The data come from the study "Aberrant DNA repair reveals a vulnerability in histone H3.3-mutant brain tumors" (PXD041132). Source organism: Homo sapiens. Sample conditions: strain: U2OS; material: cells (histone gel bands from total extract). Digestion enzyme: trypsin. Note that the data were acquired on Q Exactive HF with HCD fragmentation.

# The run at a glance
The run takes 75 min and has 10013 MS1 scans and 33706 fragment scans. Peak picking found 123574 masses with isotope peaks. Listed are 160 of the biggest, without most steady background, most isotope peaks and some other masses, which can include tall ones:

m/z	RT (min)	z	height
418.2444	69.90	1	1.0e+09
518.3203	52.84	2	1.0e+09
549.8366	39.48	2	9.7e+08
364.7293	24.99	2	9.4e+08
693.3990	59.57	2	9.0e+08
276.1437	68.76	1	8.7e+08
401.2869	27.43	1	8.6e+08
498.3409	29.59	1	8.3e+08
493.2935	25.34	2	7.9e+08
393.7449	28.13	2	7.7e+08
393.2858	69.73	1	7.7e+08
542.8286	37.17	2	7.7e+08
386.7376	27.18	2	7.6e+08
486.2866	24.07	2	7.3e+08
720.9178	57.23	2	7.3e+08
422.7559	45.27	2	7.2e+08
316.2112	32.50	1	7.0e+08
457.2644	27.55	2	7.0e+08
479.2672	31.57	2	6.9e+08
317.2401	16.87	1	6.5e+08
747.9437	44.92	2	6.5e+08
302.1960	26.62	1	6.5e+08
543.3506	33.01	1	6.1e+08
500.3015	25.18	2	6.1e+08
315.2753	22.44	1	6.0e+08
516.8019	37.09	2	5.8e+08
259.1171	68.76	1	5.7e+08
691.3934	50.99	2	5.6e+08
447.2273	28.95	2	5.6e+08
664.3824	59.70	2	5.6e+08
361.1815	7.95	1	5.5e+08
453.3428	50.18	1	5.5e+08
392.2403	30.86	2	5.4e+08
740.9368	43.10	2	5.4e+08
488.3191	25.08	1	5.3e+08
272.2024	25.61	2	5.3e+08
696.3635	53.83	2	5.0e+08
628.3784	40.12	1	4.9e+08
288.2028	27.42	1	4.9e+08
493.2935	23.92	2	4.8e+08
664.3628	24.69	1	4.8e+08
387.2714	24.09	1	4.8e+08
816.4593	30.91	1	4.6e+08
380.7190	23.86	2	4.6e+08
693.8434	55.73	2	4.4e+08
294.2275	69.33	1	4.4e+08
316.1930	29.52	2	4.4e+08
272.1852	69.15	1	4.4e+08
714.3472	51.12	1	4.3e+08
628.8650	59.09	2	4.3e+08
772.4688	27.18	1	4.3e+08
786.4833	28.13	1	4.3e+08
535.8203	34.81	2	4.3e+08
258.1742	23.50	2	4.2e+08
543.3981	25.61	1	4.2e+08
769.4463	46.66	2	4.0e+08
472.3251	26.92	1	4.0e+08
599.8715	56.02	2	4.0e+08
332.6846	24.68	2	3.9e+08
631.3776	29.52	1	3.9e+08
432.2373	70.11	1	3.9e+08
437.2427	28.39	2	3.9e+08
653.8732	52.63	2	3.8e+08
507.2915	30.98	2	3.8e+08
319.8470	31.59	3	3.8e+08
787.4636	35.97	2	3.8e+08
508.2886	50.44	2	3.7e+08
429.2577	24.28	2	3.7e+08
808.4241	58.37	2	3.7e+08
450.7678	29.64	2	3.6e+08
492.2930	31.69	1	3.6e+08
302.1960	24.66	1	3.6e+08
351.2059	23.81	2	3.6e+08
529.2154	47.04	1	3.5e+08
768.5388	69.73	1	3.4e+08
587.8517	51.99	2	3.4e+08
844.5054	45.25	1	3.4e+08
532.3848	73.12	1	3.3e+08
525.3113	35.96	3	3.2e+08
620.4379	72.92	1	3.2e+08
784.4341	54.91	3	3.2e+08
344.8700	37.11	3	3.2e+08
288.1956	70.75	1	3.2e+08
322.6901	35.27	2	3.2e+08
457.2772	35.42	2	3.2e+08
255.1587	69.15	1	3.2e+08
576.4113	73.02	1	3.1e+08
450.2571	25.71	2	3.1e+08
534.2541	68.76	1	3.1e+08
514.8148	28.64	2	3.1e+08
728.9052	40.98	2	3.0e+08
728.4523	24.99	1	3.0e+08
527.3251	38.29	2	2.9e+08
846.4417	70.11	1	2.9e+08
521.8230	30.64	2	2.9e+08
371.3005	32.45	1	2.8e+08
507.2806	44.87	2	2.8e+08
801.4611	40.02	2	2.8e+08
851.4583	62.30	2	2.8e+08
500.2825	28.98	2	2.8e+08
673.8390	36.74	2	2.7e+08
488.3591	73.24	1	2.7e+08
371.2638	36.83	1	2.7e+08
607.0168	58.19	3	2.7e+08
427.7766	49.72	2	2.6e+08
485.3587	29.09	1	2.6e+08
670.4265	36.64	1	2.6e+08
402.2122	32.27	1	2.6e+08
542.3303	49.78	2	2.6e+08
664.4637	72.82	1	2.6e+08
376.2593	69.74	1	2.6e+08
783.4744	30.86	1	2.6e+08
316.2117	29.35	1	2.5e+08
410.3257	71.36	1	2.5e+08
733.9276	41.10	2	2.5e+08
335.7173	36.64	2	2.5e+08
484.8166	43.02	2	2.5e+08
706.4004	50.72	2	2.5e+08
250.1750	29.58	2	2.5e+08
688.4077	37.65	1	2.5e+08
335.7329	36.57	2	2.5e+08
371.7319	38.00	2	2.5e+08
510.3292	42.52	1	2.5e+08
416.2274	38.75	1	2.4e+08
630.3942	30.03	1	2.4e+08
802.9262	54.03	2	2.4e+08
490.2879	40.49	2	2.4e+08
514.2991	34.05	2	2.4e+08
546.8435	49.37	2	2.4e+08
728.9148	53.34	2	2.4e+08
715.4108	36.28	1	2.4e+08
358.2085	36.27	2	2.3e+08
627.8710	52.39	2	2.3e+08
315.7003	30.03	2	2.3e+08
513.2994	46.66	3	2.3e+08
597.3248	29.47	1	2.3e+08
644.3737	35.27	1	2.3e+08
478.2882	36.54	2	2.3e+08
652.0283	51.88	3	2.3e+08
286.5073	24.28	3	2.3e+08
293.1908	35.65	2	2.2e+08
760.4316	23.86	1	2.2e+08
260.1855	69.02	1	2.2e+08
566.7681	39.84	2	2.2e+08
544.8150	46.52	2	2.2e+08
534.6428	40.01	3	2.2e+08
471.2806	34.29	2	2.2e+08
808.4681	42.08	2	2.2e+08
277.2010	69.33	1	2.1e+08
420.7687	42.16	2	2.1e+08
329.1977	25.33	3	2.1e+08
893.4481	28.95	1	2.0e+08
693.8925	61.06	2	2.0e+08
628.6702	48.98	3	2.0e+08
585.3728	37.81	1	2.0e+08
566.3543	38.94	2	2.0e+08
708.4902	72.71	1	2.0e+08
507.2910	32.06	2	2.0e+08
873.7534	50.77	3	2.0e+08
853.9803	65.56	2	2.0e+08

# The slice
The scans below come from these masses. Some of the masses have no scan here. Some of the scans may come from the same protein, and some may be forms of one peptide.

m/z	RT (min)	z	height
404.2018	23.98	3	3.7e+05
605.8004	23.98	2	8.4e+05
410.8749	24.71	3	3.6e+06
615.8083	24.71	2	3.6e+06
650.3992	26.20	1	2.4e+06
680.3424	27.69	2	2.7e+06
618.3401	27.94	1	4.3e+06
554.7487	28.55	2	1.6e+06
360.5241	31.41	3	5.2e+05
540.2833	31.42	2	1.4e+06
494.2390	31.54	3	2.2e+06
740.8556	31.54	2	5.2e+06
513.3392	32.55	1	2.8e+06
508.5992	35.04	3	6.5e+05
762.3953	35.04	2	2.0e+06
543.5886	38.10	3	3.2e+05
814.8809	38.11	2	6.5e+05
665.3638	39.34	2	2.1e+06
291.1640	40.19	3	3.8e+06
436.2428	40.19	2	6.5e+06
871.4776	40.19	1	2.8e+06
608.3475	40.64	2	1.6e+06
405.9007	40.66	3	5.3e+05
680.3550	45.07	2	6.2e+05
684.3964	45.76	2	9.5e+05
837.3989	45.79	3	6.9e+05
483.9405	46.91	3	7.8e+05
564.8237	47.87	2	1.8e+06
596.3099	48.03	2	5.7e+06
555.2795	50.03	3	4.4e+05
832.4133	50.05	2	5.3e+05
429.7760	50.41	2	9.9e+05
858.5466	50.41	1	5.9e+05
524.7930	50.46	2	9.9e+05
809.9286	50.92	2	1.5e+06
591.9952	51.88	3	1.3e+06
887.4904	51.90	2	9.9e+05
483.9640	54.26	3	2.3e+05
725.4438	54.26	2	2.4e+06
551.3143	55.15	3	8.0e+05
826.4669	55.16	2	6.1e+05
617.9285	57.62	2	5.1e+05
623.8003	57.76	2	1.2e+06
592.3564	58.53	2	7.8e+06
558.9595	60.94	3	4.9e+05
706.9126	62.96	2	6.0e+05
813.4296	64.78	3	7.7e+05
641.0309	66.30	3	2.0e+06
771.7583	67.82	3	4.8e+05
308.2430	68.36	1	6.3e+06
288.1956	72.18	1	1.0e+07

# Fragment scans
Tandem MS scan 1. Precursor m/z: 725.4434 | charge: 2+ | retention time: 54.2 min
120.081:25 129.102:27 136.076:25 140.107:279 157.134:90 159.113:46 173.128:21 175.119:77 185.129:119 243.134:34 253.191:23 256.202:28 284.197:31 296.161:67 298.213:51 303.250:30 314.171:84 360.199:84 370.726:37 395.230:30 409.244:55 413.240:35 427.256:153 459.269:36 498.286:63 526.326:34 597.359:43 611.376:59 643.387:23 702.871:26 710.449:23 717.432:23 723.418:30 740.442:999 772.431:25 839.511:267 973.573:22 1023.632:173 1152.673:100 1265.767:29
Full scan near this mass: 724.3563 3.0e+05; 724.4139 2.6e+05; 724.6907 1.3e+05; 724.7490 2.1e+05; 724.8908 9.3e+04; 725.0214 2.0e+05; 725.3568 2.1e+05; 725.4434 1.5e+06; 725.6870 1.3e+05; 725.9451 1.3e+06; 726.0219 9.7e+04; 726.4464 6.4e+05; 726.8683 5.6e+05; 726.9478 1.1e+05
Peak identities: [(175.119, "y1"), (360.199, "y3"), (459.269, "y4"), (643.387, "y5"), (740.442, "y6"), (370.726, "y6^2"), (839.511, "y7"), (1023.632, "y8"), (1152.673, "y9"), (1265.767, "y10"), (185.129, "b2"), (298.213, "b3"), (427.256, "b4"), (611.376, "b5"), (710.449, "b6"), (723.418, "y6-NH3"), (409.244, "b4-H2O"), (157.134, "a2"), (243.134, "LE internal"), (256.202, "K(+56.03)V-CO internal"), (284.197, "K(+56.03)V internal"), (296.161, "EK(+56.03)-H2O internal"), (314.171, "EK(+56.03) internal"), (395.230, "EK(+56.03)V-H2O internal"), (413.240, "EK(+56.03)V internal"), (526.326, "LEK(+56.03)V internal")]
Candidate peptides:
  LALEK(+56.03)VPK(+56.03)VGQR | 90%

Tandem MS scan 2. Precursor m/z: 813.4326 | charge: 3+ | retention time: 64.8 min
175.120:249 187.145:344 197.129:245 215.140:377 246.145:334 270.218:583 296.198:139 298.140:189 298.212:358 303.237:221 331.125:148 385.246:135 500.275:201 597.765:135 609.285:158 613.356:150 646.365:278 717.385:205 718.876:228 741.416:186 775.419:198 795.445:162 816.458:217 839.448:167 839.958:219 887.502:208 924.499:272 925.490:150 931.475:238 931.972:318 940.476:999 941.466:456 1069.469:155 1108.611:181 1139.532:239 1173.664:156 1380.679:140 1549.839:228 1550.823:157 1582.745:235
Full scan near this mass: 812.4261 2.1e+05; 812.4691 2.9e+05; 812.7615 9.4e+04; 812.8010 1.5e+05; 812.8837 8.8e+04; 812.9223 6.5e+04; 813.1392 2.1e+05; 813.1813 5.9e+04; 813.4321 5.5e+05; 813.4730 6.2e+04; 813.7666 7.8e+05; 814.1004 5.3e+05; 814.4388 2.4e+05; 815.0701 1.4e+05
Peak identities: [(246.145, "y2"), (298.212, "b2"), (385.246, "b3"), (500.275, "b4"), (613.356, "b5"), (741.416, "b6"), (718.876, "b12^2"), (1549.839, "b13"), (775.419, "b13^2"), (839.448, "b14^2"), (940.476, "b16^2"), (931.475, "b16-H2O^2"), (931.972, "b16-NH3^2"), (270.218, "a2"), (187.145, "LT-CO internal"), (197.129, "LT-H2O internal"), (215.140, "LT internal"), (331.125, "QSD internal")]
Candidate peptides:
  K(+56.03)LSDLQTQLSHEIQSDVLTIN | 85%
  (+56.03)-KLSDLQTQLSHEIQSDVLTIN | 5%
The peaks do not settle the modification site.

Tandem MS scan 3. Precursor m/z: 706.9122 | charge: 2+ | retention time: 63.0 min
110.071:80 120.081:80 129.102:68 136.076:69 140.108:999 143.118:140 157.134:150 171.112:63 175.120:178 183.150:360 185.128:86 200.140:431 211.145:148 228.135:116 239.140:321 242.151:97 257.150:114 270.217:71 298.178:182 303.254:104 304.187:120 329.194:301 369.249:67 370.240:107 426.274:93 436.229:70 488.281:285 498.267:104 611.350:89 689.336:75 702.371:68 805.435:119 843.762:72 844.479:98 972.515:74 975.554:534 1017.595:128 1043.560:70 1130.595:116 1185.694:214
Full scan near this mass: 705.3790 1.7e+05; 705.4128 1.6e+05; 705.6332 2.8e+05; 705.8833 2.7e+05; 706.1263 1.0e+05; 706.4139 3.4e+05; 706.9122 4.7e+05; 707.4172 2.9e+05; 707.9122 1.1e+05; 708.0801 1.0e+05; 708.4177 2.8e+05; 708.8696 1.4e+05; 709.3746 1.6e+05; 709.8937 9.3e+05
Peak identities: no assignments
Candidate peptides: unassigned

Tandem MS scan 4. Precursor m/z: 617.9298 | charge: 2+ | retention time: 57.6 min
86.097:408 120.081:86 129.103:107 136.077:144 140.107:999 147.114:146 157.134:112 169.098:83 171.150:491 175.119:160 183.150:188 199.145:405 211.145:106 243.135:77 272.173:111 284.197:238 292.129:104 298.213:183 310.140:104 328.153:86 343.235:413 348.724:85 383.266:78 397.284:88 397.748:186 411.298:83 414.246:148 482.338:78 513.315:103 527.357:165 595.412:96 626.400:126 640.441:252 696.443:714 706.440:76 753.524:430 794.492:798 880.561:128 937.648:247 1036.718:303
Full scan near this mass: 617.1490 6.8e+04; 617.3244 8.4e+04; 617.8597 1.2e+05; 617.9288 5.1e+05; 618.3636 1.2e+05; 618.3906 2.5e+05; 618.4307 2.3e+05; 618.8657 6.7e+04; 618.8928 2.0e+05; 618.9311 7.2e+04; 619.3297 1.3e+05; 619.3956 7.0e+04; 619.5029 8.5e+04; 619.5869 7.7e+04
Peak identities: [(147.114, "y1"), (343.235, "y3"), (527.357, "y4"), (640.441, "y5"), (753.524, "y6"), (937.648, "y7"), (1036.718, "y8"), (199.145, "b2"), (298.213, "b3"), (482.338, "b4"), (129.103, "y1-H2O"), (171.150, "a2"), (284.197, "VK(+56.03) internal"), (383.266, "VVK(+56.03) internal"), (397.284, "VK(+56.03)I internal"), (411.298, "K(+56.03)IL internal"), (86.097, "imm. L/I")]
Candidate peptides:
  VVVK(+56.03)ILK(+56.03)PVK | 90%

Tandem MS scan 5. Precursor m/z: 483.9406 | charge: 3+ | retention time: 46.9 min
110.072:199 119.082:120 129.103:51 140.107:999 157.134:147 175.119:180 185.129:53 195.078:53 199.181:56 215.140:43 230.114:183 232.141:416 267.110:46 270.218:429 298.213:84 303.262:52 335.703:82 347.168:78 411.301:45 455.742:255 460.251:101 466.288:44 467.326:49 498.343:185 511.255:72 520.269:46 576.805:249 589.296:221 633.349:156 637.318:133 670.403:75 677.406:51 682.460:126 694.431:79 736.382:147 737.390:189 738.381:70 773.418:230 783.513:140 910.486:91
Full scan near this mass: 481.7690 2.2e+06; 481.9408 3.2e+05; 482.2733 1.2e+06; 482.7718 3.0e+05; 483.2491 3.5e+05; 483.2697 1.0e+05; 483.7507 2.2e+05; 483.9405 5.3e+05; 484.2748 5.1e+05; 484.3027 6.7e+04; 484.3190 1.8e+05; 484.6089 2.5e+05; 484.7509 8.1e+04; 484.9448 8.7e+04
Peak identities: [(175.119, "y1"), (232.141, "y2"), (347.168, "y3"), (460.251, "y4"), (589.296, "y5"), (773.418, "y6"), (910.486, "y7"), (455.742, "y7^2"), (520.269, "y8^2"), (576.805, "y9^2"), (633.349, "y10^2"), (298.213, "b2"), (411.301, "b3"), (677.406, "b5"), (511.255, "y8-H2O^2"), (157.134, "a1"), (270.218, "a2"), (267.110, "EH internal"), (110.072, "imm. H")]
Candidate peptides:
  K(+56.03)LLEHK(+56.03)EIDGR | 45%
  (+56.03)-KLLEHK(+56.03)EIDGR | 45%
The peaks do not settle the modification site.

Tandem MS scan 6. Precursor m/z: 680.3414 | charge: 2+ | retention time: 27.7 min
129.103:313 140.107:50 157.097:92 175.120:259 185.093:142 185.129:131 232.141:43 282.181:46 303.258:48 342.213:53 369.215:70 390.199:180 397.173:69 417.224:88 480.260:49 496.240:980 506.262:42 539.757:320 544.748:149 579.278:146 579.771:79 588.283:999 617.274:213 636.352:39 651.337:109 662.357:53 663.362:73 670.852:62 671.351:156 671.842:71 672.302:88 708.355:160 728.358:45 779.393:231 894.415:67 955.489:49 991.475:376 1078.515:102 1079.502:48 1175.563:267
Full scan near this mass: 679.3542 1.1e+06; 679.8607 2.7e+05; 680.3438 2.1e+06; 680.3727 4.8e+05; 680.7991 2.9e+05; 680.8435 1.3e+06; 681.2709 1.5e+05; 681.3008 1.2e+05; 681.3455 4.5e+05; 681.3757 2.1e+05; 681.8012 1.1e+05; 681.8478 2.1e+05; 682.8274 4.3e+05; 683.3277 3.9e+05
Peak identities: [(175.120, "y1"), (232.141, "y2"), (417.224, "y4"), (651.337, "y6"), (708.355, "y7"), (779.393, "y8"), (390.199, "y8^2"), (894.415, "y9"), (991.475, "y10"), (496.240, "y10^2"), (1078.515, "y11"), (539.757, "y11^2"), (1175.563, "y12"), (588.283, "y12^2"), (282.181, "b2"), (369.215, "b3"), (579.278, "y12-H2O^2"), (579.771, "y12-NH3^2"), (157.097, "PS-CO internal"), (185.093, "PS internal"), (397.173, "PSPD internal")]
Candidate peptides:
  K(+56.03)PSPDAGPHGQGR | 65%
  (+56.03)-KPSPDAGPHGQGR | 25%
The peaks do not settle the modification site.

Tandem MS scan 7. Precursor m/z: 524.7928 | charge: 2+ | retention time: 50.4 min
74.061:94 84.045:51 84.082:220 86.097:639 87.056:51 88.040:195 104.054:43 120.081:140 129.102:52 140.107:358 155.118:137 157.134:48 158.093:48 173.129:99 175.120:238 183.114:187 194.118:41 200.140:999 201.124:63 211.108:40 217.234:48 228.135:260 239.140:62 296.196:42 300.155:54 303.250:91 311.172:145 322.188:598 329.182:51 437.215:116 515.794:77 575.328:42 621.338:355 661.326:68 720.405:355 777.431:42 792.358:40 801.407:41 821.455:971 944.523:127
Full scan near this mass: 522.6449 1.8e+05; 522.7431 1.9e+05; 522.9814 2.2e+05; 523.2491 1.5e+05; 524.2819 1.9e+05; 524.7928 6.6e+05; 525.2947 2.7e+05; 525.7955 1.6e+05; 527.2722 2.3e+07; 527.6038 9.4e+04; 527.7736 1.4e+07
Peak identities: [(175.120, "y1"), (322.188, "y2"), (437.215, "y3"), (621.338, "y4"), (311.172, "y4^2"), (720.405, "y5"), (821.455, "y6"), (228.135, "b2"), (329.182, "b3"), (158.093, "y1-NH3"), (211.108, "b2-NH3"), (87.056, "a1"), (200.140, "a2"), (515.794, "parent-H2O^2"), (173.129, "TV-CO internal"), (183.114, "TV-H2O internal"), (201.124, "TV internal"), (300.155, "K(+56.03)D internal"), (74.061, "imm. T"), (86.097, "imm. L/I"), (88.040, "imm. D"), (120.081, "imm. F")]
Candidate peptides:
  NLTVK(+56.03)DFR | 90%

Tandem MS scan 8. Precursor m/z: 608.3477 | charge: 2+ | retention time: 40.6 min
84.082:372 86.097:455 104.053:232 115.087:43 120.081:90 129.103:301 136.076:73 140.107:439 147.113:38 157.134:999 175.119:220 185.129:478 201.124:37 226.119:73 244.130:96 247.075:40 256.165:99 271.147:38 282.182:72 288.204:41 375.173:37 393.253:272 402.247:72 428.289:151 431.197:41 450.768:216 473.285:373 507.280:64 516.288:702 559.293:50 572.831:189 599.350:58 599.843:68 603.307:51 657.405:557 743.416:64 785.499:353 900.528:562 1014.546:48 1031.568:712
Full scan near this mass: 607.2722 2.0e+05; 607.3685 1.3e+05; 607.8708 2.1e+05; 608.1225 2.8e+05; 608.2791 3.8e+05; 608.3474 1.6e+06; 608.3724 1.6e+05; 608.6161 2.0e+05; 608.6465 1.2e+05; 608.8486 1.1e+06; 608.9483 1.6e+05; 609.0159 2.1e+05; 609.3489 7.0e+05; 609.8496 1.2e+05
Peak identities: [(175.119, "y1"), (288.204, "y2"), (402.247, "y3"), (473.285, "y4"), (657.405, "y5"), (785.499, "y6"), (393.253, "y6^2"), (900.528, "y7"), (450.768, "y7^2"), (1031.568, "y8"), (516.288, "y8^2"), (572.831, "y9^2"), (185.129, "b2"), (431.197, "b4"), (559.293, "b5"), (743.416, "b6"), (1014.546, "y8-NH3"), (507.280, "y8-H2O^2"), (271.147, "b5-H2O^2"), (157.134, "a2"), (244.130, "DK internal"), (247.075, "MD internal"), (256.165, "K(+56.03)A internal"), (375.173, "MDK internal"), (84.082, "imm. K-NH3"), (86.097, "imm. L/I"), (104.053, "imm. M")]
Candidate peptides:
  AIMDKK(+56.03)ANIR | 90%

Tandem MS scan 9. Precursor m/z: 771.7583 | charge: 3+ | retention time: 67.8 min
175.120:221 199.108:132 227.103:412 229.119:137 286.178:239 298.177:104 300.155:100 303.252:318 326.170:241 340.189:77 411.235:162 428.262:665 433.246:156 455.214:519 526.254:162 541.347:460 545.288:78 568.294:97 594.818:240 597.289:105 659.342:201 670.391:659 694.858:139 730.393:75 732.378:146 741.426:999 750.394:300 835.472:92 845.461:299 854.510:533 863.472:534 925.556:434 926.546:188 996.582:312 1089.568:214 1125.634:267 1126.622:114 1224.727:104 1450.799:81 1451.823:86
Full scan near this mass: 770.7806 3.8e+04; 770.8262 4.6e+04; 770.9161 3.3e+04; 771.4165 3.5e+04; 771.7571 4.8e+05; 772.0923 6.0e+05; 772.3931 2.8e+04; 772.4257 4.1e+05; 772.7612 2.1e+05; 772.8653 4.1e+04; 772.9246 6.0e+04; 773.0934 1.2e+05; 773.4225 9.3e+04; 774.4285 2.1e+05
Peak identities: [(175.120, "y1"), (428.262, "y4"), (541.347, "y5"), (670.391, "y6"), (741.426, "y7"), (854.510, "y8"), (925.556, "y9"), (996.582, "y10"), (1125.634, "y11"), (1450.799, "y14"), (286.178, "b2"), (433.246, "b3"), (750.394, "b6"), (863.472, "b7"), (1089.568, "b9"), (545.288, "b9^2"), (594.818, "b10^2"), (659.342, "b11^2"), (694.858, "b12^2"), (411.235, "y4-NH3"), (732.378, "b6-H2O"), (845.461, "b7-H2O"), (835.472, "a7"), (199.108, "PE-CO internal"), (227.103, "PE internal"), (229.119, "EV internal"), (300.155, "VEA internal"), (326.170, "PEV internal"), (340.189, "LPE internal"), (455.214, "PEVE internal"), (526.254, "PEVEA internal"), (597.289, "PEVEAA internal")]
Candidate peptides:
  TK(+56.03)FSMVLPEVEAALAEIPGVR | 75%

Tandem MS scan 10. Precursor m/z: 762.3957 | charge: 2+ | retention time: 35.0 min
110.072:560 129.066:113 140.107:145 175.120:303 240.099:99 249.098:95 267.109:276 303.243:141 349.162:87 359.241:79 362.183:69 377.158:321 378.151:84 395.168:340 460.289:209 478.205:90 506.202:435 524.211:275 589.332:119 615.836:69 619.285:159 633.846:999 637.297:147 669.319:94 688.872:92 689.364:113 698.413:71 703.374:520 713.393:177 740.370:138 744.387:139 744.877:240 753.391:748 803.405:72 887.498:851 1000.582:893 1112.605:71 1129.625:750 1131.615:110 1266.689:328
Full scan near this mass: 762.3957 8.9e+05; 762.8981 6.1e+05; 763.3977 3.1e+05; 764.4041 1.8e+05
Peak identities: [(175.120, "y1"), (359.241, "y2"), (460.289, "y3"), (589.332, "y4"), (703.374, "y5"), (887.498, "y6"), (1000.582, "y7"), (1129.625, "y8"), (1266.689, "y9"), (633.846, "y9^2"), (395.168, "b3"), (524.211, "b4"), (637.297, "b5"), (1112.605, "y8-NH3"), (688.872, "y10-H2O^2"), (689.364, "y10-NH3^2"), (240.099, "b2-H2O"), (377.158, "b3-H2O"), (506.202, "b4-H2O"), (619.285, "b5-H2O"), (803.405, "b6-H2O"), (753.391, "parent-H2O^2"), (249.098, "HE-H2O internal"), (267.109, "HE internal"), (110.072, "imm. H")]
Candidate peptides:
  EQHEIK(+56.03)NETK(+56.03)R | 90%

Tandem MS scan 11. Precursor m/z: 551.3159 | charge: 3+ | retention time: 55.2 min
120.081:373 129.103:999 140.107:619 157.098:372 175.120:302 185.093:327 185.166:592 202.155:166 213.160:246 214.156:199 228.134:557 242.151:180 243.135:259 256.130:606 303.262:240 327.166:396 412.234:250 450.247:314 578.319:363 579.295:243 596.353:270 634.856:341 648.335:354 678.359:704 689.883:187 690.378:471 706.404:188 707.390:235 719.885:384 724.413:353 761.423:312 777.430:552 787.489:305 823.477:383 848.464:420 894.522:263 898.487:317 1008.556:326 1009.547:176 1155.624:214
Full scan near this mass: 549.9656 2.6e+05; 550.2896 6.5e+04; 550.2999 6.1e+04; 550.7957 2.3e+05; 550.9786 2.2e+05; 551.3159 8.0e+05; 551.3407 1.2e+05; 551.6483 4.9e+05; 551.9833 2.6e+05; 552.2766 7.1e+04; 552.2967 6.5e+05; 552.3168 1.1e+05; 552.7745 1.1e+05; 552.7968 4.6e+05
Peak identities: [(412.234, "y3"), (596.353, "y4"), (724.413, "y5"), (823.477, "y6"), (894.522, "y7"), (1008.556, "y8"), (1155.624, "y9"), (578.319, "y9^2"), (634.856, "y10^2"), (157.098, "b2"), (707.390, "y5-NH3"), (690.378, "y11-NH3^2"), (129.103, "a2"), (450.247, "QK(+56.03)H internal"), (120.081, "imm. F")]
Candidate peptides:
  GVVQLFNAVQK(+56.03)HQK | 90%

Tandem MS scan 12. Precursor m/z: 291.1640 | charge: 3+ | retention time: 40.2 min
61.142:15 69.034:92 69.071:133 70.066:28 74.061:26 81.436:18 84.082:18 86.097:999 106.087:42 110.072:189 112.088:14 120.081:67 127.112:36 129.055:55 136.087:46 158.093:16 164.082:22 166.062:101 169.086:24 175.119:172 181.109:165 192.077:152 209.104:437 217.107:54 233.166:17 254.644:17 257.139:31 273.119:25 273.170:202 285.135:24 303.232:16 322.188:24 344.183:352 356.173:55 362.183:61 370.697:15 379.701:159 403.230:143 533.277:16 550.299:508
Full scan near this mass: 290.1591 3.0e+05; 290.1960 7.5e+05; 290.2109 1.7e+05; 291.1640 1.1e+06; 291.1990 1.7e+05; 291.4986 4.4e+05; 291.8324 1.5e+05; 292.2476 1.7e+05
Peak identities: [(175.119, "y1"), (403.230, "y3"), (550.299, "y4"), (344.183, "y5^2"), (379.701, "y6^2"), (322.188, "b3"), (158.093, "y1-NH3"), (273.119, "y2-NH3"), (533.277, "y4-NH3"), (370.697, "y6-H2O^2"), (181.109, "AH-CO internal"), (209.104, "AH internal"), (257.139, "HF-CO internal"), (285.135, "HF internal"), (356.173, "AHF internal"), (86.097, "imm. L/I"), (110.072, "imm. H"), (112.088, "imm. R-NH3"), (120.081, "imm. F")]
Candidate peptides:
  IAHFLDR | 99%

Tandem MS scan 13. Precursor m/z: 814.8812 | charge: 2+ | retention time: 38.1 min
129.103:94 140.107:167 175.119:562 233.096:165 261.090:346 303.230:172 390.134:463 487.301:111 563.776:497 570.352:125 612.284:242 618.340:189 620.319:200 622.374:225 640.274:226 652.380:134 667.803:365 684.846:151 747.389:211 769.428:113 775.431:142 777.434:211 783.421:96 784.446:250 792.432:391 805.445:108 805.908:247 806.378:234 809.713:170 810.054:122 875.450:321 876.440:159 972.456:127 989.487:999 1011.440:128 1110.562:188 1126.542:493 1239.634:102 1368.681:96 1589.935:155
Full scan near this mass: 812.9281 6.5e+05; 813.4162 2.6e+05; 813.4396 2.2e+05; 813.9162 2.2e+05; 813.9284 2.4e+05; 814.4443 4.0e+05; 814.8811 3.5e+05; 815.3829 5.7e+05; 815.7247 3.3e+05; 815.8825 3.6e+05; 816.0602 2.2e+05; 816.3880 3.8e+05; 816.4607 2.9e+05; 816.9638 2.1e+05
Peak identities: [(175.119, "y1"), (487.301, "y3"), (618.340, "y4"), (747.389, "y5"), (875.450, "y6"), (989.487, "y7"), (1126.542, "y8"), (563.776, "y8^2"), (1239.634, "y9"), (620.319, "y9^2"), (1368.681, "y10"), (684.846, "y10^2"), (261.090, "b2"), (390.134, "b3"), (640.274, "b5"), (1011.440, "b8"), (972.456, "y7-NH3"), (233.096, "a2"), (612.284, "a5"), (806.378, "parent-NH3^2")]
Candidate peptides:
  MEELHNQEMQK(+56.03)R | 90%

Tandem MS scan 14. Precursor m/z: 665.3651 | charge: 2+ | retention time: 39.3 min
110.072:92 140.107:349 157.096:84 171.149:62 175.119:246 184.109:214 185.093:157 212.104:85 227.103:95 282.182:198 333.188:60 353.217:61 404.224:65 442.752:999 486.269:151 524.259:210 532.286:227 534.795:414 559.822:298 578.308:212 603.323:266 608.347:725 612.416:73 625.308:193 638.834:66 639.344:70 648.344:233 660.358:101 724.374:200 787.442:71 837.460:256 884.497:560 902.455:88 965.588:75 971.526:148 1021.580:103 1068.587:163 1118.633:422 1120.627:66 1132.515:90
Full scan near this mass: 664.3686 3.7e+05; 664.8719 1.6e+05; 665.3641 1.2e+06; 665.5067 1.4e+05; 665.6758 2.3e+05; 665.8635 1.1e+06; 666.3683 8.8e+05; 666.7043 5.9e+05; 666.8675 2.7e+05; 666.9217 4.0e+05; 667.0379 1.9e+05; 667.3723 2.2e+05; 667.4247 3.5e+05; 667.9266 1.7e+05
Peak identities: [(175.119, "y1"), (524.259, "y4"), (625.308, "y5"), (724.374, "y6"), (837.460, "y7"), (1021.580, "y8"), (1118.633, "y9"), (559.822, "y9^2"), (608.347, "y10^2"), (212.104, "b2"), (353.217, "b6^2"), (578.308, "b10^2"), (184.109, "a2"), (282.182, "PK(+56.03) internal"), (110.072, "imm. H")]
Candidate peptides:
  NPPK(+56.03)LVTPHDR | 90%

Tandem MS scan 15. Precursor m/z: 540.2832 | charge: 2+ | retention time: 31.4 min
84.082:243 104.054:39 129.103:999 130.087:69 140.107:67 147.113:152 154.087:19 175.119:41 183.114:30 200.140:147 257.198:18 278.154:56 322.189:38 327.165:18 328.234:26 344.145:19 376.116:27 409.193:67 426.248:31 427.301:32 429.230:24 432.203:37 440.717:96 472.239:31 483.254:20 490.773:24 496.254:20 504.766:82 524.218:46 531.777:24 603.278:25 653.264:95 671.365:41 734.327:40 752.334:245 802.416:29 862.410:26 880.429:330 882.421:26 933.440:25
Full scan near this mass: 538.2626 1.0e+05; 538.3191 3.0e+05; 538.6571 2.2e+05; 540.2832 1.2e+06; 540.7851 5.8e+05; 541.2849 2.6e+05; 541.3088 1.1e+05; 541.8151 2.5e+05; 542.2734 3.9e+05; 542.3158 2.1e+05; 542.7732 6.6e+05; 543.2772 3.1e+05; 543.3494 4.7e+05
Peak identities: [(147.113, "y1"), (278.154, "y2"), (409.193, "y3"), (524.218, "y4"), (653.264, "y5"), (752.334, "y6"), (880.429, "y7"), (440.717, "y7^2"), (504.766, "y8^2"), (200.140, "b2"), (328.234, "b3"), (427.301, "b4"), (671.365, "b6"), (802.416, "b7"), (129.103, "y1-H2O"), (130.087, "y1-NH3"), (734.327, "y6-H2O"), (862.410, "y7-H2O"), (432.203, "y7-NH3^2"), (496.254, "y8-NH3^2"), (183.114, "b2-NH3"), (531.777, "parent-NH3^2"), (257.198, "KK internal"), (344.145, "VED internal"), (376.116, "EDM internal"), (472.239, "KVED internal"), (84.082, "imm. K-NH3"), (104.054, "imm. M")]
Candidate peptides:
  AKKVEDMMK | 99%

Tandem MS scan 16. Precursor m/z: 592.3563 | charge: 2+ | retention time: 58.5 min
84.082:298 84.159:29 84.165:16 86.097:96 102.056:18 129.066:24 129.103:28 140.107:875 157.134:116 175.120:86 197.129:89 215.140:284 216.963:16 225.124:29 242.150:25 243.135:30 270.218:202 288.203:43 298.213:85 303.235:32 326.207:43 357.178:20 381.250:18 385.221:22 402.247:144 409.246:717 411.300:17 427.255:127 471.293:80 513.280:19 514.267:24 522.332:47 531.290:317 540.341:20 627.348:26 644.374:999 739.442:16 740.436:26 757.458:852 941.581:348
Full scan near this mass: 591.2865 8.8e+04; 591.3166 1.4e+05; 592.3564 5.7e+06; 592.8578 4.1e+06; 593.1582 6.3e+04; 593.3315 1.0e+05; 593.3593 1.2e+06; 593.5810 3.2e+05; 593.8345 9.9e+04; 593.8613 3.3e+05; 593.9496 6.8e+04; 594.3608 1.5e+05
Peak identities: [(175.120, "y1"), (288.203, "y2"), (402.247, "y3"), (531.290, "y4"), (644.374, "y5"), (757.458, "y6"), (941.581, "y7"), (471.293, "y7^2"), (243.135, "b2"), (427.255, "b3"), (540.341, "b4"), (385.221, "y3-NH3"), (513.280, "y4-H2O"), (514.267, "y4-NH3"), (627.348, "y5-NH3"), (739.442, "y6-H2O"), (740.436, "y6-NH3"), (225.124, "b2-H2O"), (409.246, "b3-H2O"), (522.332, "b4-H2O"), (102.056, "a1"), (215.140, "a2"), (270.218, "IK(+56.03)-CO internal"), (298.213, "IK(+56.03) internal"), (357.178, "LEN internal"), (411.300, "IK(+56.03)I internal"), (86.097, "imm. L/I")]
Candidate peptides:
  EIK(+56.03)ILENLR | 90%

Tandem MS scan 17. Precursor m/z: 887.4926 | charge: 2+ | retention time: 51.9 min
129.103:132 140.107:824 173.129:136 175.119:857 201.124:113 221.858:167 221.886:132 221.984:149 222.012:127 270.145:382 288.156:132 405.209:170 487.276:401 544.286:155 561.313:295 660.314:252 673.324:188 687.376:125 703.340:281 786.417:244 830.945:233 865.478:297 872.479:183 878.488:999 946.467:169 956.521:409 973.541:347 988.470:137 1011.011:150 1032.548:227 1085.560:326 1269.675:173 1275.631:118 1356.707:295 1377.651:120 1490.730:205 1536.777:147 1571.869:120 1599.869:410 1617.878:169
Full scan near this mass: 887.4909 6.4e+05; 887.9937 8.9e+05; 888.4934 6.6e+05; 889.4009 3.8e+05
Peak identities: [(175.119, "y1"), (405.209, "y3"), (561.313, "y4"), (973.541, "y8"), (487.276, "y8^2"), (687.376, "y11^2"), (830.945, "y14^2"), (201.124, "b2"), (288.156, "b3"), (1599.869, "b14"), (544.286, "y4-NH3"), (673.324, "y5-NH3"), (786.417, "y6-NH3"), (956.521, "y8-NH3"), (1085.560, "y9-NH3"), (1269.675, "y10-NH3"), (1356.707, "y11-NH3"), (270.145, "b3-H2O"), (173.129, "a2"), (1571.869, "a14"), (878.488, "parent-H2O^2")]
Candidate peptides:
  ISSLSK(+56.03)EGLIERTER | 90%

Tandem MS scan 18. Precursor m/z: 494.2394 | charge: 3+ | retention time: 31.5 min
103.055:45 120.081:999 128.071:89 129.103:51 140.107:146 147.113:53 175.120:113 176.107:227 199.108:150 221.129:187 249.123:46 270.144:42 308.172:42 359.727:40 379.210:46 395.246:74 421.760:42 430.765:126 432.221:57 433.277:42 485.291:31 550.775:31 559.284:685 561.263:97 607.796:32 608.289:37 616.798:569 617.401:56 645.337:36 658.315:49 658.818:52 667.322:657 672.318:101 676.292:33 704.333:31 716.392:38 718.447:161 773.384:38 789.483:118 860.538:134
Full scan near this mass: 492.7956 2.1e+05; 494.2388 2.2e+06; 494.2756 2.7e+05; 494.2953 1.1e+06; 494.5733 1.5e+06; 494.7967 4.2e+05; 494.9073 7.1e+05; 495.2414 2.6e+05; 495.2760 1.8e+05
Peak identities: [(175.120, "y1"), (432.221, "y3"), (561.263, "y4"), (676.292, "y5"), (559.284, "y8^2"), (616.798, "y9^2"), (667.322, "y10^2"), (249.123, "b2"), (550.775, "y8-NH3^2"), (607.796, "y9-H2O^2"), (608.289, "y9-NH3^2"), (658.315, "y10-H2O^2"), (221.129, "a2"), (120.081, "imm. F"), (658.818, "y10-H2O^2 M+1")]
Candidate peptides:
  FTDTRK(+56.03)DEQER | 85%

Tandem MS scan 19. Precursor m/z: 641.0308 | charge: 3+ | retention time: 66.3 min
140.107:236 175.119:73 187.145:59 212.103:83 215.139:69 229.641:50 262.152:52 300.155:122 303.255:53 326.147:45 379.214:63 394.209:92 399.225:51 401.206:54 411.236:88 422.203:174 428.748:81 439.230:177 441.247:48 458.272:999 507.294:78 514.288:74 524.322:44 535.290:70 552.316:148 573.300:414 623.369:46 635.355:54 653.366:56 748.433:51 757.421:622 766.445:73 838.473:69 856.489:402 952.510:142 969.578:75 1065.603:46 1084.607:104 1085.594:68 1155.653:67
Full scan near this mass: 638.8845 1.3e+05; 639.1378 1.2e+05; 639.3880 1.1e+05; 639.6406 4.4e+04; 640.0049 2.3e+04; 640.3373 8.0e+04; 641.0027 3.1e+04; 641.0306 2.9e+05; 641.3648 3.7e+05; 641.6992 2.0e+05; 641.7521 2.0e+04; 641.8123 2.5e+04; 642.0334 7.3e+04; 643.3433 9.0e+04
Peak identities: [(175.119, "y1"), (262.152, "y2"), (458.272, "y4"), (229.641, "y4^2"), (573.300, "y5"), (757.421, "y6"), (379.214, "y6^2"), (856.489, "y7"), (428.748, "y7^2"), (969.578, "y8"), (1084.607, "y9"), (212.103, "b3"), (326.147, "b4"), (439.230, "b5"), (552.316, "b6"), (653.366, "b7"), (766.445, "b8"), (952.510, "b10"), (1065.603, "b11"), (441.247, "y4-NH3"), (838.473, "y7-H2O"), (422.203, "b5-NH3"), (535.290, "b6-NH3"), (748.433, "b8-H2O"), (411.236, "a5"), (524.322, "a6"), (635.355, "parent-NH3^3"), (187.145, "IT-CO internal"), (215.139, "IT internal"), (300.155, "K(+56.03)D internal"), (399.225, "VK(+56.03)D internal"), (401.206, "TLAD internal")]
Candidate peptides:
  GGPNIITLADIVK(+56.03)DPVSR | 90%

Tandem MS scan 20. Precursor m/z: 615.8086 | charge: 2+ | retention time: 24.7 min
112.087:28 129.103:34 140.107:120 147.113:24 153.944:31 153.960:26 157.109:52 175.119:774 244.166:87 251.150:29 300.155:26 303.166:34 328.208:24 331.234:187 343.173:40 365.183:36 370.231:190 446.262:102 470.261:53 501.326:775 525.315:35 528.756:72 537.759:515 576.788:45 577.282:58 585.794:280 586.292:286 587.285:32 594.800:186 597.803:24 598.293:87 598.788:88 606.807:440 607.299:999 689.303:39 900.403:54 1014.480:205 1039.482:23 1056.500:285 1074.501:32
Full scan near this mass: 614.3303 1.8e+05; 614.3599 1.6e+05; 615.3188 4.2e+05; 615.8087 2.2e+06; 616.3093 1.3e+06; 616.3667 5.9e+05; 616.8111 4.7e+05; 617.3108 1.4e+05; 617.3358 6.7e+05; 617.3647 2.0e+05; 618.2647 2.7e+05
Peak identities: [(175.119, "y1"), (1074.501, "y9"), (537.759, "y9^2"), (343.173, "b3"), (689.303, "b6"), (900.403, "b8"), (1056.500, "b9"), (528.756, "b9^2"), (157.109, "y1-H2O"), (1039.482, "b9-NH3"), (606.807, "parent-H2O^2"), (607.299, "parent-NH3^2"), (112.087, "imm. R-NH3")]
Candidate peptides:
  RGESMQPNRR | 95%

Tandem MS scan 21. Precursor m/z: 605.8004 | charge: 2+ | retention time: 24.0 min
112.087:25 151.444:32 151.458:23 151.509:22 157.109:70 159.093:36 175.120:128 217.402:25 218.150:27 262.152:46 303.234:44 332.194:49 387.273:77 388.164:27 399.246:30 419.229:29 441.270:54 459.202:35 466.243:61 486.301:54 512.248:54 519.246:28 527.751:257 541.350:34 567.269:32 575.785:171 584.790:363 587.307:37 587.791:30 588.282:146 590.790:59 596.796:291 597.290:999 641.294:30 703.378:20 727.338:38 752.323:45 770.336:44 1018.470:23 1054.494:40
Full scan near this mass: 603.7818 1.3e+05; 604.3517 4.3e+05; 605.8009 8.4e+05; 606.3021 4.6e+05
Peak identities: [(175.120, "y1"), (262.152, "y2"), (512.248, "y4"), (641.294, "y5"), (770.336, "y6"), (1054.494, "y8"), (527.751, "y8^2"), (441.270, "b3"), (157.109, "y1-H2O"), (752.323, "y6-H2O"), (1018.470, "b8-H2O"), (596.796, "parent-H2O^2"), (597.290, "parent-NH3^2"), (112.087, "imm. R-NH3")]
Candidate peptides:
  RQREESYSR | 99%

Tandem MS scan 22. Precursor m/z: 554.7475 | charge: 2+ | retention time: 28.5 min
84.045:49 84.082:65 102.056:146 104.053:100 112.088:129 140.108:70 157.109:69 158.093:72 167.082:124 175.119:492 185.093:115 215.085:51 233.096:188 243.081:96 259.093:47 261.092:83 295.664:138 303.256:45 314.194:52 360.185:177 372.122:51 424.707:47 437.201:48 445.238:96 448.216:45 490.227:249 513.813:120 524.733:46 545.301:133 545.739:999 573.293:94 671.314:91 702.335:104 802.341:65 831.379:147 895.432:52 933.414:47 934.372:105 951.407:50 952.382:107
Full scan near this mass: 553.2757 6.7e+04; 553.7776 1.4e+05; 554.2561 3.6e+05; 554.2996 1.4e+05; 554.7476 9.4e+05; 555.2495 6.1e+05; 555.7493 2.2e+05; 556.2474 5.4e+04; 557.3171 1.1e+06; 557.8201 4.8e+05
Peak identities: [(175.119, "y1"), (295.664, "y4^2"), (360.185, "y5^2"), (424.707, "y6^2"), (490.227, "y7^2"), (261.092, "b2"), (934.372, "b7"), (157.109, "y1-H2O"), (158.093, "y1-NH3"), (314.194, "y2-NH3"), (445.238, "y3-NH3"), (573.293, "y4-NH3"), (702.335, "y5-NH3"), (831.379, "y6-NH3"), (243.081, "b2-H2O"), (372.122, "b3-H2O"), (102.056, "a1"), (233.096, "a2"), (545.739, "parent-H2O^2"), (259.093, "EE internal"), (84.045, "imm. E-H2O"), (104.053, "imm. M"), (112.088, "imm. R-NH3")]
Candidate peptides:
  EMEEQMRR | 98%

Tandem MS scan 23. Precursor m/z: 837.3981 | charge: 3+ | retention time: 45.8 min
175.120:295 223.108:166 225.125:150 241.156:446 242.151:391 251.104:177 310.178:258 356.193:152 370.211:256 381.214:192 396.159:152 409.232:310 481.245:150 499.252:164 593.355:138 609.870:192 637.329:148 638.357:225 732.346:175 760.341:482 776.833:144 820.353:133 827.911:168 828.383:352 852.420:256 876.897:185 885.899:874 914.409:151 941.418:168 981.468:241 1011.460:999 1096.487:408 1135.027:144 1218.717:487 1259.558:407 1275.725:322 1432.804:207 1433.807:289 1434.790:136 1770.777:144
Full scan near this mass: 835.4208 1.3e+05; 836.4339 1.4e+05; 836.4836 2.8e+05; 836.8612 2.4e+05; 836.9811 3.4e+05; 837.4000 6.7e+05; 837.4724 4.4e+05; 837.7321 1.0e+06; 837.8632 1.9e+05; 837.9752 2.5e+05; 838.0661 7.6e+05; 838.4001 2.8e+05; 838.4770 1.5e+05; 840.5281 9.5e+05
Peak identities: [(356.193, "y3"), (760.341, "y7"), (914.409, "y9"), (1011.460, "y10"), (1770.777, "y18"), (885.899, "y18^2"), (1135.027, "y22^2"), (242.151, "b2"), (876.897, "y18-H2O^2"), (941.418, "y19-H2O^2"), (225.125, "b2-NH3"), (370.211, "GQK(+56.03) internal"), (499.252, "GQK(+56.03)E internal")]
Candidate peptides:
  LQGQK(+56.03)EPGDQGPAHPPGADMSHSL | 40%

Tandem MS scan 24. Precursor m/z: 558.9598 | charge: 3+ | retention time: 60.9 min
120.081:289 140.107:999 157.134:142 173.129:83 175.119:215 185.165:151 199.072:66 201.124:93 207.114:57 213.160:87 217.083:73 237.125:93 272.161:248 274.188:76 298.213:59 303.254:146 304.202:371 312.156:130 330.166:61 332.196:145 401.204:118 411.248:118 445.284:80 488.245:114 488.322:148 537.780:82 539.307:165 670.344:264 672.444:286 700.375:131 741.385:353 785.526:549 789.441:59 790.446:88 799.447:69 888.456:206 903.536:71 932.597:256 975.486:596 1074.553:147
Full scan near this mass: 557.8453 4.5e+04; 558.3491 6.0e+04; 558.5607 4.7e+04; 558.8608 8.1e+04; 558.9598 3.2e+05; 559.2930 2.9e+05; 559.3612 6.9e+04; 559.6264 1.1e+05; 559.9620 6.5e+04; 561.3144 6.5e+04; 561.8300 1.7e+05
Peak identities: [(175.119, "y1"), (274.188, "y2"), (411.248, "y3"), (539.307, "y4"), (670.344, "y5"), (741.385, "y6"), (888.456, "y7"), (975.486, "y8"), (1074.553, "y9"), (537.780, "y9^2"), (272.161, "b2"), (401.204, "b3"), (173.129, "SL-CO internal"), (185.165, "LV-CO internal"), (199.072, "ES-H2O internal"), (201.124, "SL internal"), (213.160, "LV internal"), (217.083, "ES internal"), (312.156, "ESL-H2O internal"), (330.166, "ESL internal"), (120.081, "imm. F")]
Candidate peptides:
  SK(+56.03)ESLVSFAMQHVR | 90%

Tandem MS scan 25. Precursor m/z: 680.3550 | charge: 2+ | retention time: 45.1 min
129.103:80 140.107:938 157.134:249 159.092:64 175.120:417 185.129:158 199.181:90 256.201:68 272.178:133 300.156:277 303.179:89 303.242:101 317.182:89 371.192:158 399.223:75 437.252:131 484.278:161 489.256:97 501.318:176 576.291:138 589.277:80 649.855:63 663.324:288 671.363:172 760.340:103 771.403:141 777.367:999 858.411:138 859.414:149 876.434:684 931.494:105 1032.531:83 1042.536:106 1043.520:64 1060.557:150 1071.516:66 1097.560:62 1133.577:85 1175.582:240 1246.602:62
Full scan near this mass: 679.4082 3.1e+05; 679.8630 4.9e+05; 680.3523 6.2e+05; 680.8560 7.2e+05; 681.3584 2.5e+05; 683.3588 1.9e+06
Peak identities: [(175.120, "y1"), (303.179, "y2"), (489.256, "y3"), (576.291, "y4"), (663.324, "y5"), (777.367, "y6"), (876.434, "y7"), (1060.557, "y8"), (1175.582, "y9"), (185.129, "b2"), (300.156, "b3"), (484.278, "b4"), (760.340, "y6-NH3"), (859.414, "y7-NH3"), (1042.536, "y8-H2O"), (157.134, "a2"), (371.192, "ADK(+56.03) internal"), (399.223, "DK(+56.03)V internal"), (159.092, "imm. W")]
Candidate peptides:
  LADK(+56.03)VNSSWQR | 90%

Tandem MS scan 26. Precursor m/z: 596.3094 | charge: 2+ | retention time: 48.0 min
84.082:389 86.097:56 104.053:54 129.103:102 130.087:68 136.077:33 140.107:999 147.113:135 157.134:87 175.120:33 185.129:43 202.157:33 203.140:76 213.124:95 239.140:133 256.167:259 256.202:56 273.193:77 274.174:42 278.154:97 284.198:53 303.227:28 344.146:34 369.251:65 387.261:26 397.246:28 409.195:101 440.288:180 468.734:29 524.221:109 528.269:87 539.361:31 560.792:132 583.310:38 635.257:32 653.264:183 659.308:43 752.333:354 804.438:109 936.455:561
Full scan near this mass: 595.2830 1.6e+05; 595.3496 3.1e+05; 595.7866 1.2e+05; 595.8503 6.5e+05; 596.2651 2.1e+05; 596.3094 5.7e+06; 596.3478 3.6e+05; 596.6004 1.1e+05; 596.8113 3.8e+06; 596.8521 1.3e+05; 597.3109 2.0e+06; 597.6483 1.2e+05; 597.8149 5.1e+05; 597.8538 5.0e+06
Relative to scan 15, the neutral mass is about 112.05 Da heavier. Recurring here: scan 15's y1, y2, y3, y4, y5 and y6. Moved by the same mass, divided by the ion's charge: that scan's b3 to 440.288, b4 to 539.361, y8^2 to 560.792.
Peak identities: [(147.113, "y1"), (278.154, "y2"), (409.195, "y3"), (524.221, "y4"), (653.264, "y5"), (752.333, "y6"), (936.455, "y7"), (468.734, "y7^2"), (560.792, "y8^2"), (256.167, "b2"), (440.288, "b3"), (539.361, "b4"), (129.103, "y1-H2O"), (130.087, "y1-NH3"), (635.257, "y5-H2O"), (239.140, "b2-NH3"), (256.202, "K(+56.03)V-CO internal"), (284.198, "K(+56.03)V internal"), (344.146, "VED internal"), (369.251, "K(+56.03)K(+56.03) internal"), (528.269, "K(+56.03)VED internal"), (84.082, "imm. K-NH3"), (104.053, "imm. M")]
Candidate peptides:
  AK(+56.03)K(+56.03)VEDMMK | 90%

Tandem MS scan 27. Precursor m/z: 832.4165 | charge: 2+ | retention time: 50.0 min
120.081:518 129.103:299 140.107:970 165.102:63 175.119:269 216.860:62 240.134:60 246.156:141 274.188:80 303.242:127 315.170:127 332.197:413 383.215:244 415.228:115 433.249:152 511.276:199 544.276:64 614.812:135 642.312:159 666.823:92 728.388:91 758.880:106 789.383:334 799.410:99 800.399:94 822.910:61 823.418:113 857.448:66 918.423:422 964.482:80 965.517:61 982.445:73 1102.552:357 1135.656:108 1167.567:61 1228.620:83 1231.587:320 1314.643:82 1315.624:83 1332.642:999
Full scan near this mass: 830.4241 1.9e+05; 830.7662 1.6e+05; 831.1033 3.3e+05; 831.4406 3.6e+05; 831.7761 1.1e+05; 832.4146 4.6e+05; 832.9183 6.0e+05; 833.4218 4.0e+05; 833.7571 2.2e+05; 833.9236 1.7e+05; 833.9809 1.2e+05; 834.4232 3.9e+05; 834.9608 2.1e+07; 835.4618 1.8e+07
Peak identities: [(175.119, "y1"), (246.156, "y2"), (383.215, "y3"), (511.276, "y4"), (642.312, "y5"), (789.383, "y6"), (918.423, "y7"), (1102.552, "y8"), (1231.587, "y9"), (1332.642, "y10"), (666.823, "y10^2"), (758.880, "y11^2"), (332.197, "b2"), (433.249, "b3"), (1314.643, "y10-H2O"), (1315.624, "y10-NH3"), (315.170, "b2-NH3"), (415.228, "b3-H2O"), (544.276, "b4-H2O"), (728.388, "b5-H2O"), (857.448, "b6-H2O"), (823.418, "parent-H2O^2"), (120.081, "imm. F")]
Candidate peptides:
  FK(+56.03)TEK(+56.03)EFMQHAR | 90%

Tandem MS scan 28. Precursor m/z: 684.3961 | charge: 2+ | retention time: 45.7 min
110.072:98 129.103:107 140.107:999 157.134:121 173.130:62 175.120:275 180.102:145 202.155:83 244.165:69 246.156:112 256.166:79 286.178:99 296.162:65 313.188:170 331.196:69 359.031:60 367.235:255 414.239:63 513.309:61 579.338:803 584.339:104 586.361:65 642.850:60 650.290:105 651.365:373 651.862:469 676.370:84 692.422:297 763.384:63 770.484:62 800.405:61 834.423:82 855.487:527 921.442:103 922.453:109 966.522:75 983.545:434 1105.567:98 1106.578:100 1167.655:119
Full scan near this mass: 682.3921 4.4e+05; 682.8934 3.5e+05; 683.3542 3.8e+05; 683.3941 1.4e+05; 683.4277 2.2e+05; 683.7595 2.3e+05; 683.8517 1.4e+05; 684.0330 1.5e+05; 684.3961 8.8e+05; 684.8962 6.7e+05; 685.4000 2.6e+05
Peak identities: [(175.120, "y1"), (246.156, "y2"), (579.338, "y5"), (692.422, "y6"), (855.487, "y7"), (983.545, "y8"), (584.339, "y9^2"), (513.309, "b4"), (676.370, "b5"), (966.522, "y8-NH3"), (367.235, "b3-H2O"), (173.130, "a2"), (286.178, "TK(+56.03) internal"), (313.188, "K(+56.03)Q internal"), (414.239, "TK(+56.03)Q internal"), (110.072, "imm. H")]
Candidate peptides:
  VTK(+56.03)QYLPHVAR | 90%

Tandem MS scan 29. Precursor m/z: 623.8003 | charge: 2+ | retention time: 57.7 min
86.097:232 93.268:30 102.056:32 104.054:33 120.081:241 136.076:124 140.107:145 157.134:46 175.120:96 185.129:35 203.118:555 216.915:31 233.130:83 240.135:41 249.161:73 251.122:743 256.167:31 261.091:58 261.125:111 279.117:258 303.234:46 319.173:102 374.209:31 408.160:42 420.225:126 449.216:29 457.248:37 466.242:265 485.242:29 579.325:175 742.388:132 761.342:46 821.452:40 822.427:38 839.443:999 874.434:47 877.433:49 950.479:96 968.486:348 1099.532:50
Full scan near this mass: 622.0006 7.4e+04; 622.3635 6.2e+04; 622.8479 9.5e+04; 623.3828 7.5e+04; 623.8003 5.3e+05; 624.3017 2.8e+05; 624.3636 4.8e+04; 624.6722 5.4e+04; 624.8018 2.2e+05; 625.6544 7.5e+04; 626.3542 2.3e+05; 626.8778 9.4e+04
Peak identities: [(175.120, "y1"), (319.173, "y3"), (466.242, "y4"), (579.325, "y5"), (742.388, "y6"), (839.443, "y7"), (420.225, "y7^2"), (968.486, "y8"), (1099.532, "y9"), (279.117, "b2"), (408.160, "b3"), (449.216, "y4-NH3"), (950.479, "y8-H2O"), (251.122, "a2"), (233.130, "PY-CO internal"), (261.091, "ME internal"), (261.125, "PY internal"), (374.209, "PYI internal"), (86.097, "imm. L/I"), (102.056, "imm. E"), (104.054, "imm. M"), (120.081, "imm. F"), (136.076, "imm. Y")]
Candidate peptides:
  FMEPYIFGSR | 99%

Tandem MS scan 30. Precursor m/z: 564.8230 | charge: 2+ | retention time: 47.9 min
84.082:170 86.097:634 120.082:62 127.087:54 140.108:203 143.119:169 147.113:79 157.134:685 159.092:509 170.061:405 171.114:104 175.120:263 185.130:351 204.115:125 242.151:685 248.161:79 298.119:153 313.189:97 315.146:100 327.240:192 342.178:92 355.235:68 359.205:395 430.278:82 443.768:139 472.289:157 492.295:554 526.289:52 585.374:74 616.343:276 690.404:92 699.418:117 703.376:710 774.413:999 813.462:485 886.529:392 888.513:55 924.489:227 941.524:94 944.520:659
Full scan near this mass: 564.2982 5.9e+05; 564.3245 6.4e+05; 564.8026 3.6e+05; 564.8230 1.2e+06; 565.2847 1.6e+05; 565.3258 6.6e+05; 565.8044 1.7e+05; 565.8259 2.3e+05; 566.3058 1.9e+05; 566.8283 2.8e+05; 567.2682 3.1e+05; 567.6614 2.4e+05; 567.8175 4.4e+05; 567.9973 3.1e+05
Peak identities: [(175.120, "y1"), (430.278, "y4"), (616.343, "y6"), (703.376, "y7"), (774.413, "y8"), (944.520, "y10"), (185.130, "b2"), (242.151, "b3"), (355.235, "b4"), (157.134, "a2"), (327.240, "a4"), (143.119, "LG-CO internal"), (171.114, "LG internal"), (86.097, "imm. L/I")]
Candidate peptides:
  ALGLASGELAAR | 99%

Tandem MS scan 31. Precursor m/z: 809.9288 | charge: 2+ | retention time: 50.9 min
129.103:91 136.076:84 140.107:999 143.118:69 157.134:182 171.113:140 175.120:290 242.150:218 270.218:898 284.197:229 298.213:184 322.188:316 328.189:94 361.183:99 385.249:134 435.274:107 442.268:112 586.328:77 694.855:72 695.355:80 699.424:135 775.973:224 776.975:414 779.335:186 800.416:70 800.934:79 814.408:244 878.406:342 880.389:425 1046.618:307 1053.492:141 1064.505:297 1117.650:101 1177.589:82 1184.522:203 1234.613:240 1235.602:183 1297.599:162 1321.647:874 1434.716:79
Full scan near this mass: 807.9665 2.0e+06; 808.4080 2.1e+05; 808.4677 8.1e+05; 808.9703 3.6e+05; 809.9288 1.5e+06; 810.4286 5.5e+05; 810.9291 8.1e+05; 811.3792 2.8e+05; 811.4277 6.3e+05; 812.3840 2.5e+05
Peak identities: [(175.120, "y1"), (361.183, "y3"), (779.335, "y7"), (880.389, "y8"), (1064.505, "y9"), (1177.589, "y10"), (1234.613, "y11"), (1321.647, "y12"), (1434.716, "y13"), (298.213, "b2"), (385.249, "b3"), (442.268, "b4"), (157.134, "a1"), (270.218, "a2"), (800.934, "parent-H2O^2"), (143.118, "GL-CO internal"), (171.113, "GL internal")]
Candidate peptides:
  K(+56.03)ISGLK(+56.03)TSMAEGER | 90%

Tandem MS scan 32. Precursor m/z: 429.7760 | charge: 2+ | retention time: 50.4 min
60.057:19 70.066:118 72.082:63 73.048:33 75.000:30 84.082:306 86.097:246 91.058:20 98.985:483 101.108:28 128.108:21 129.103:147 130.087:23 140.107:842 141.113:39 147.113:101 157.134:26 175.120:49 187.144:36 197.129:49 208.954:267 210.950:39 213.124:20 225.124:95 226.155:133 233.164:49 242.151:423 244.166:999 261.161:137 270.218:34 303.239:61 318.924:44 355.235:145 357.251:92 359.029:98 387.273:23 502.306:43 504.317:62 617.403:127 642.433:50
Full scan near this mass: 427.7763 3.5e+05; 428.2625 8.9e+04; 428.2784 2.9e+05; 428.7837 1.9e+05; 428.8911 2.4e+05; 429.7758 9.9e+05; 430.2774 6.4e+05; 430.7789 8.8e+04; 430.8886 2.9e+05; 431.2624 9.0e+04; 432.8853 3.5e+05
Peak identities: [(147.113, "y1"), (244.166, "y2"), (357.251, "y3"), (504.317, "y4"), (617.403, "y5"), (242.151, "b2"), (355.235, "b3"), (502.306, "b4"), (129.103, "y1-H2O"), (130.087, "y1-NH3"), (226.155, "y2-H2O"), (225.124, "b2-NH3"), (233.164, "IF-CO internal"), (261.161, "IF internal"), (70.066, "imm. P"), (84.082, "imm. K-NH3"), (86.097, "imm. L/I"), (101.108, "imm. K")]
Candidate peptides:
  GK(+56.03)IFIPK | 90%

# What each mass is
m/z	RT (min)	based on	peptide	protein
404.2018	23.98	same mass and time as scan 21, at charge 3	RQREESYSR	SFPQ
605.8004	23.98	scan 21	RQREESYSR	SFPQ
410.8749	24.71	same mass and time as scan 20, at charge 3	RGESMQPNRR	EIF3G
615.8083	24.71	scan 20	RGESMQPNRR	EIF3G
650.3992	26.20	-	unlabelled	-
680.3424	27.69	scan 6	K(+56.03)PSPDAGPHGQGR (site uncertain)	RCN3
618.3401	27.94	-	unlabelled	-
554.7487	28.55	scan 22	EMEEQMRR	SFPQ
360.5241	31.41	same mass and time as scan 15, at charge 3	AKKVEDMMK	EEF2
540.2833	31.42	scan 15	AKKVEDMMK	EEF2
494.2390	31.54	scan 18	FTDTRK(+56.03)DEQER	EEF2
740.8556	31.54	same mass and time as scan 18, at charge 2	FTDTRK(+56.03)DEQER	EEF2
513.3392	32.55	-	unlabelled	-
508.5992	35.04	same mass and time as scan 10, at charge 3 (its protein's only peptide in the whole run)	EQHEIK(+56.03)NETK(+56.03)R	C2orf49 (rests on one peptide)
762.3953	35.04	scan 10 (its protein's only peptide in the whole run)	EQHEIK(+56.03)NETK(+56.03)R	C2orf49 (rests on one peptide)
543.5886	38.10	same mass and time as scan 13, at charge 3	MEELHNQEMQK(+56.03)R	SFPQ
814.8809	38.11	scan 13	MEELHNQEMQK(+56.03)R	SFPQ
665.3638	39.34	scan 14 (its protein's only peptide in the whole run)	NPPK(+56.03)LVTPHDR	SHC1 (rests on one peptide)
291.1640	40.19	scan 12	IAHFLDR	EIF3E
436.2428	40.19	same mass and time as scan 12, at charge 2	IAHFLDR	EIF3E
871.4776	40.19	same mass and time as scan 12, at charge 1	IAHFLDR	EIF3E
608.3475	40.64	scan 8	AIMDKK(+56.03)ANIR	EEF2
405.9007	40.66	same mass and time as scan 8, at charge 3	AIMDKK(+56.03)ANIR	EEF2
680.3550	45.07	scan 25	LADK(+56.03)VNSSWQR	PLPBP
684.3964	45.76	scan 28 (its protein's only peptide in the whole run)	VTK(+56.03)QYLPHVAR	SURF4 (rests on one peptide)
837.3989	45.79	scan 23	LQGQK(+56.03)EPGDQGPAHPPGADMSHSL (only a guess)	MRPS2, if the peptide is right
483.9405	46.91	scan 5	K(+56.03)LLEHK(+56.03)EIDGR (site uncertain)	PSMC6
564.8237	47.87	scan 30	ALGLASGELAAR	IRGQ
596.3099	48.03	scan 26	AK(+56.03)K(+56.03)VEDMMK	EEF2
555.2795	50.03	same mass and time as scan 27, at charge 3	FK(+56.03)TEK(+56.03)EFMQHAR	MRPL45
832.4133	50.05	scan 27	FK(+56.03)TEK(+56.03)EFMQHAR	MRPL45
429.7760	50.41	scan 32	GK(+56.03)IFIPK	TMOD3 (or a close relative)
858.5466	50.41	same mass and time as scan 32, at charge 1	GK(+56.03)IFIPK	TMOD3 (or a close relative)
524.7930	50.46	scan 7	NLTVK(+56.03)DFR	NFYC
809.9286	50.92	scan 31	K(+56.03)ISGLK(+56.03)TSMAEGER	POLR1D
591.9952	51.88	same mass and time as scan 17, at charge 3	ISSLSK(+56.03)EGLIERTER	MRPL45
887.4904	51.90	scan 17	ISSLSK(+56.03)EGLIERTER	MRPL45
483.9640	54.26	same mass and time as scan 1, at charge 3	LALEK(+56.03)VPK(+56.03)VGQR	PI4K2A
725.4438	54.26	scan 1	LALEK(+56.03)VPK(+56.03)VGQR	PI4K2A
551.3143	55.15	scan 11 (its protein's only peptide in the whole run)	GVVQLFNAVQK(+56.03)HQK	RRP15 (rests on one peptide)
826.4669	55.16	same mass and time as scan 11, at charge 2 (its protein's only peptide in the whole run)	GVVQLFNAVQK(+56.03)HQK	RRP15 (rests on one peptide)
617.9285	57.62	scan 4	VVVK(+56.03)ILK(+56.03)PVK	CSNK2A1 (or a close relative)
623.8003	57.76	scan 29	FMEPYIFGSR	MRPS2
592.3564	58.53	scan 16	EIK(+56.03)ILENLR	CSNK2A1 (or a close relative)
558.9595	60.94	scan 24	SK(+56.03)ESLVSFAMQHVR	DNAJC10
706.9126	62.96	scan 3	unlabelled	-
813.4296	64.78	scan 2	K(+56.03)LSDLQTQLSHEIQSDVLTIN (site uncertain)	POLR2C
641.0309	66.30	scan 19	GGPNIITLADIVK(+56.03)DPVSR	CSNK2A1 (or a close relative)
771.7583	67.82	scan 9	TK(+56.03)FSMVLPEVEAALAEIPGVR (uncertain)	ISOC1, if the peptide is right
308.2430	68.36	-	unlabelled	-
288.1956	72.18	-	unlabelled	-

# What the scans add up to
- Scans 4, 16 and 19: 3 peptides of Casein kinase II subunit alpha (CSNK2A1, P68400). These scans cover residues 65-74 and 81-107 of its 391 residues. Each could also come from a close relative.
- Scans 8, 15, 18 and 26: 3 peptides of Elongation factor 2 (EEF2, P13639). These scans cover residues 11-20, 56-66 and 250-258 of its 858 residues.
- Scans 13, 21 and 22: 3 peptides of Splicing factor, proline- and glutamine-rich (SFPQ, P23246). These scans cover residues 549-560 and 584-599 of its 707 residues.
- Scans 17 and 27: 2 peptides of Large ribosomal subunit protein mL45 (MRPL45, Q9BRJ2). These scans cover residues 50-61 and 97-111 of its 306 residues.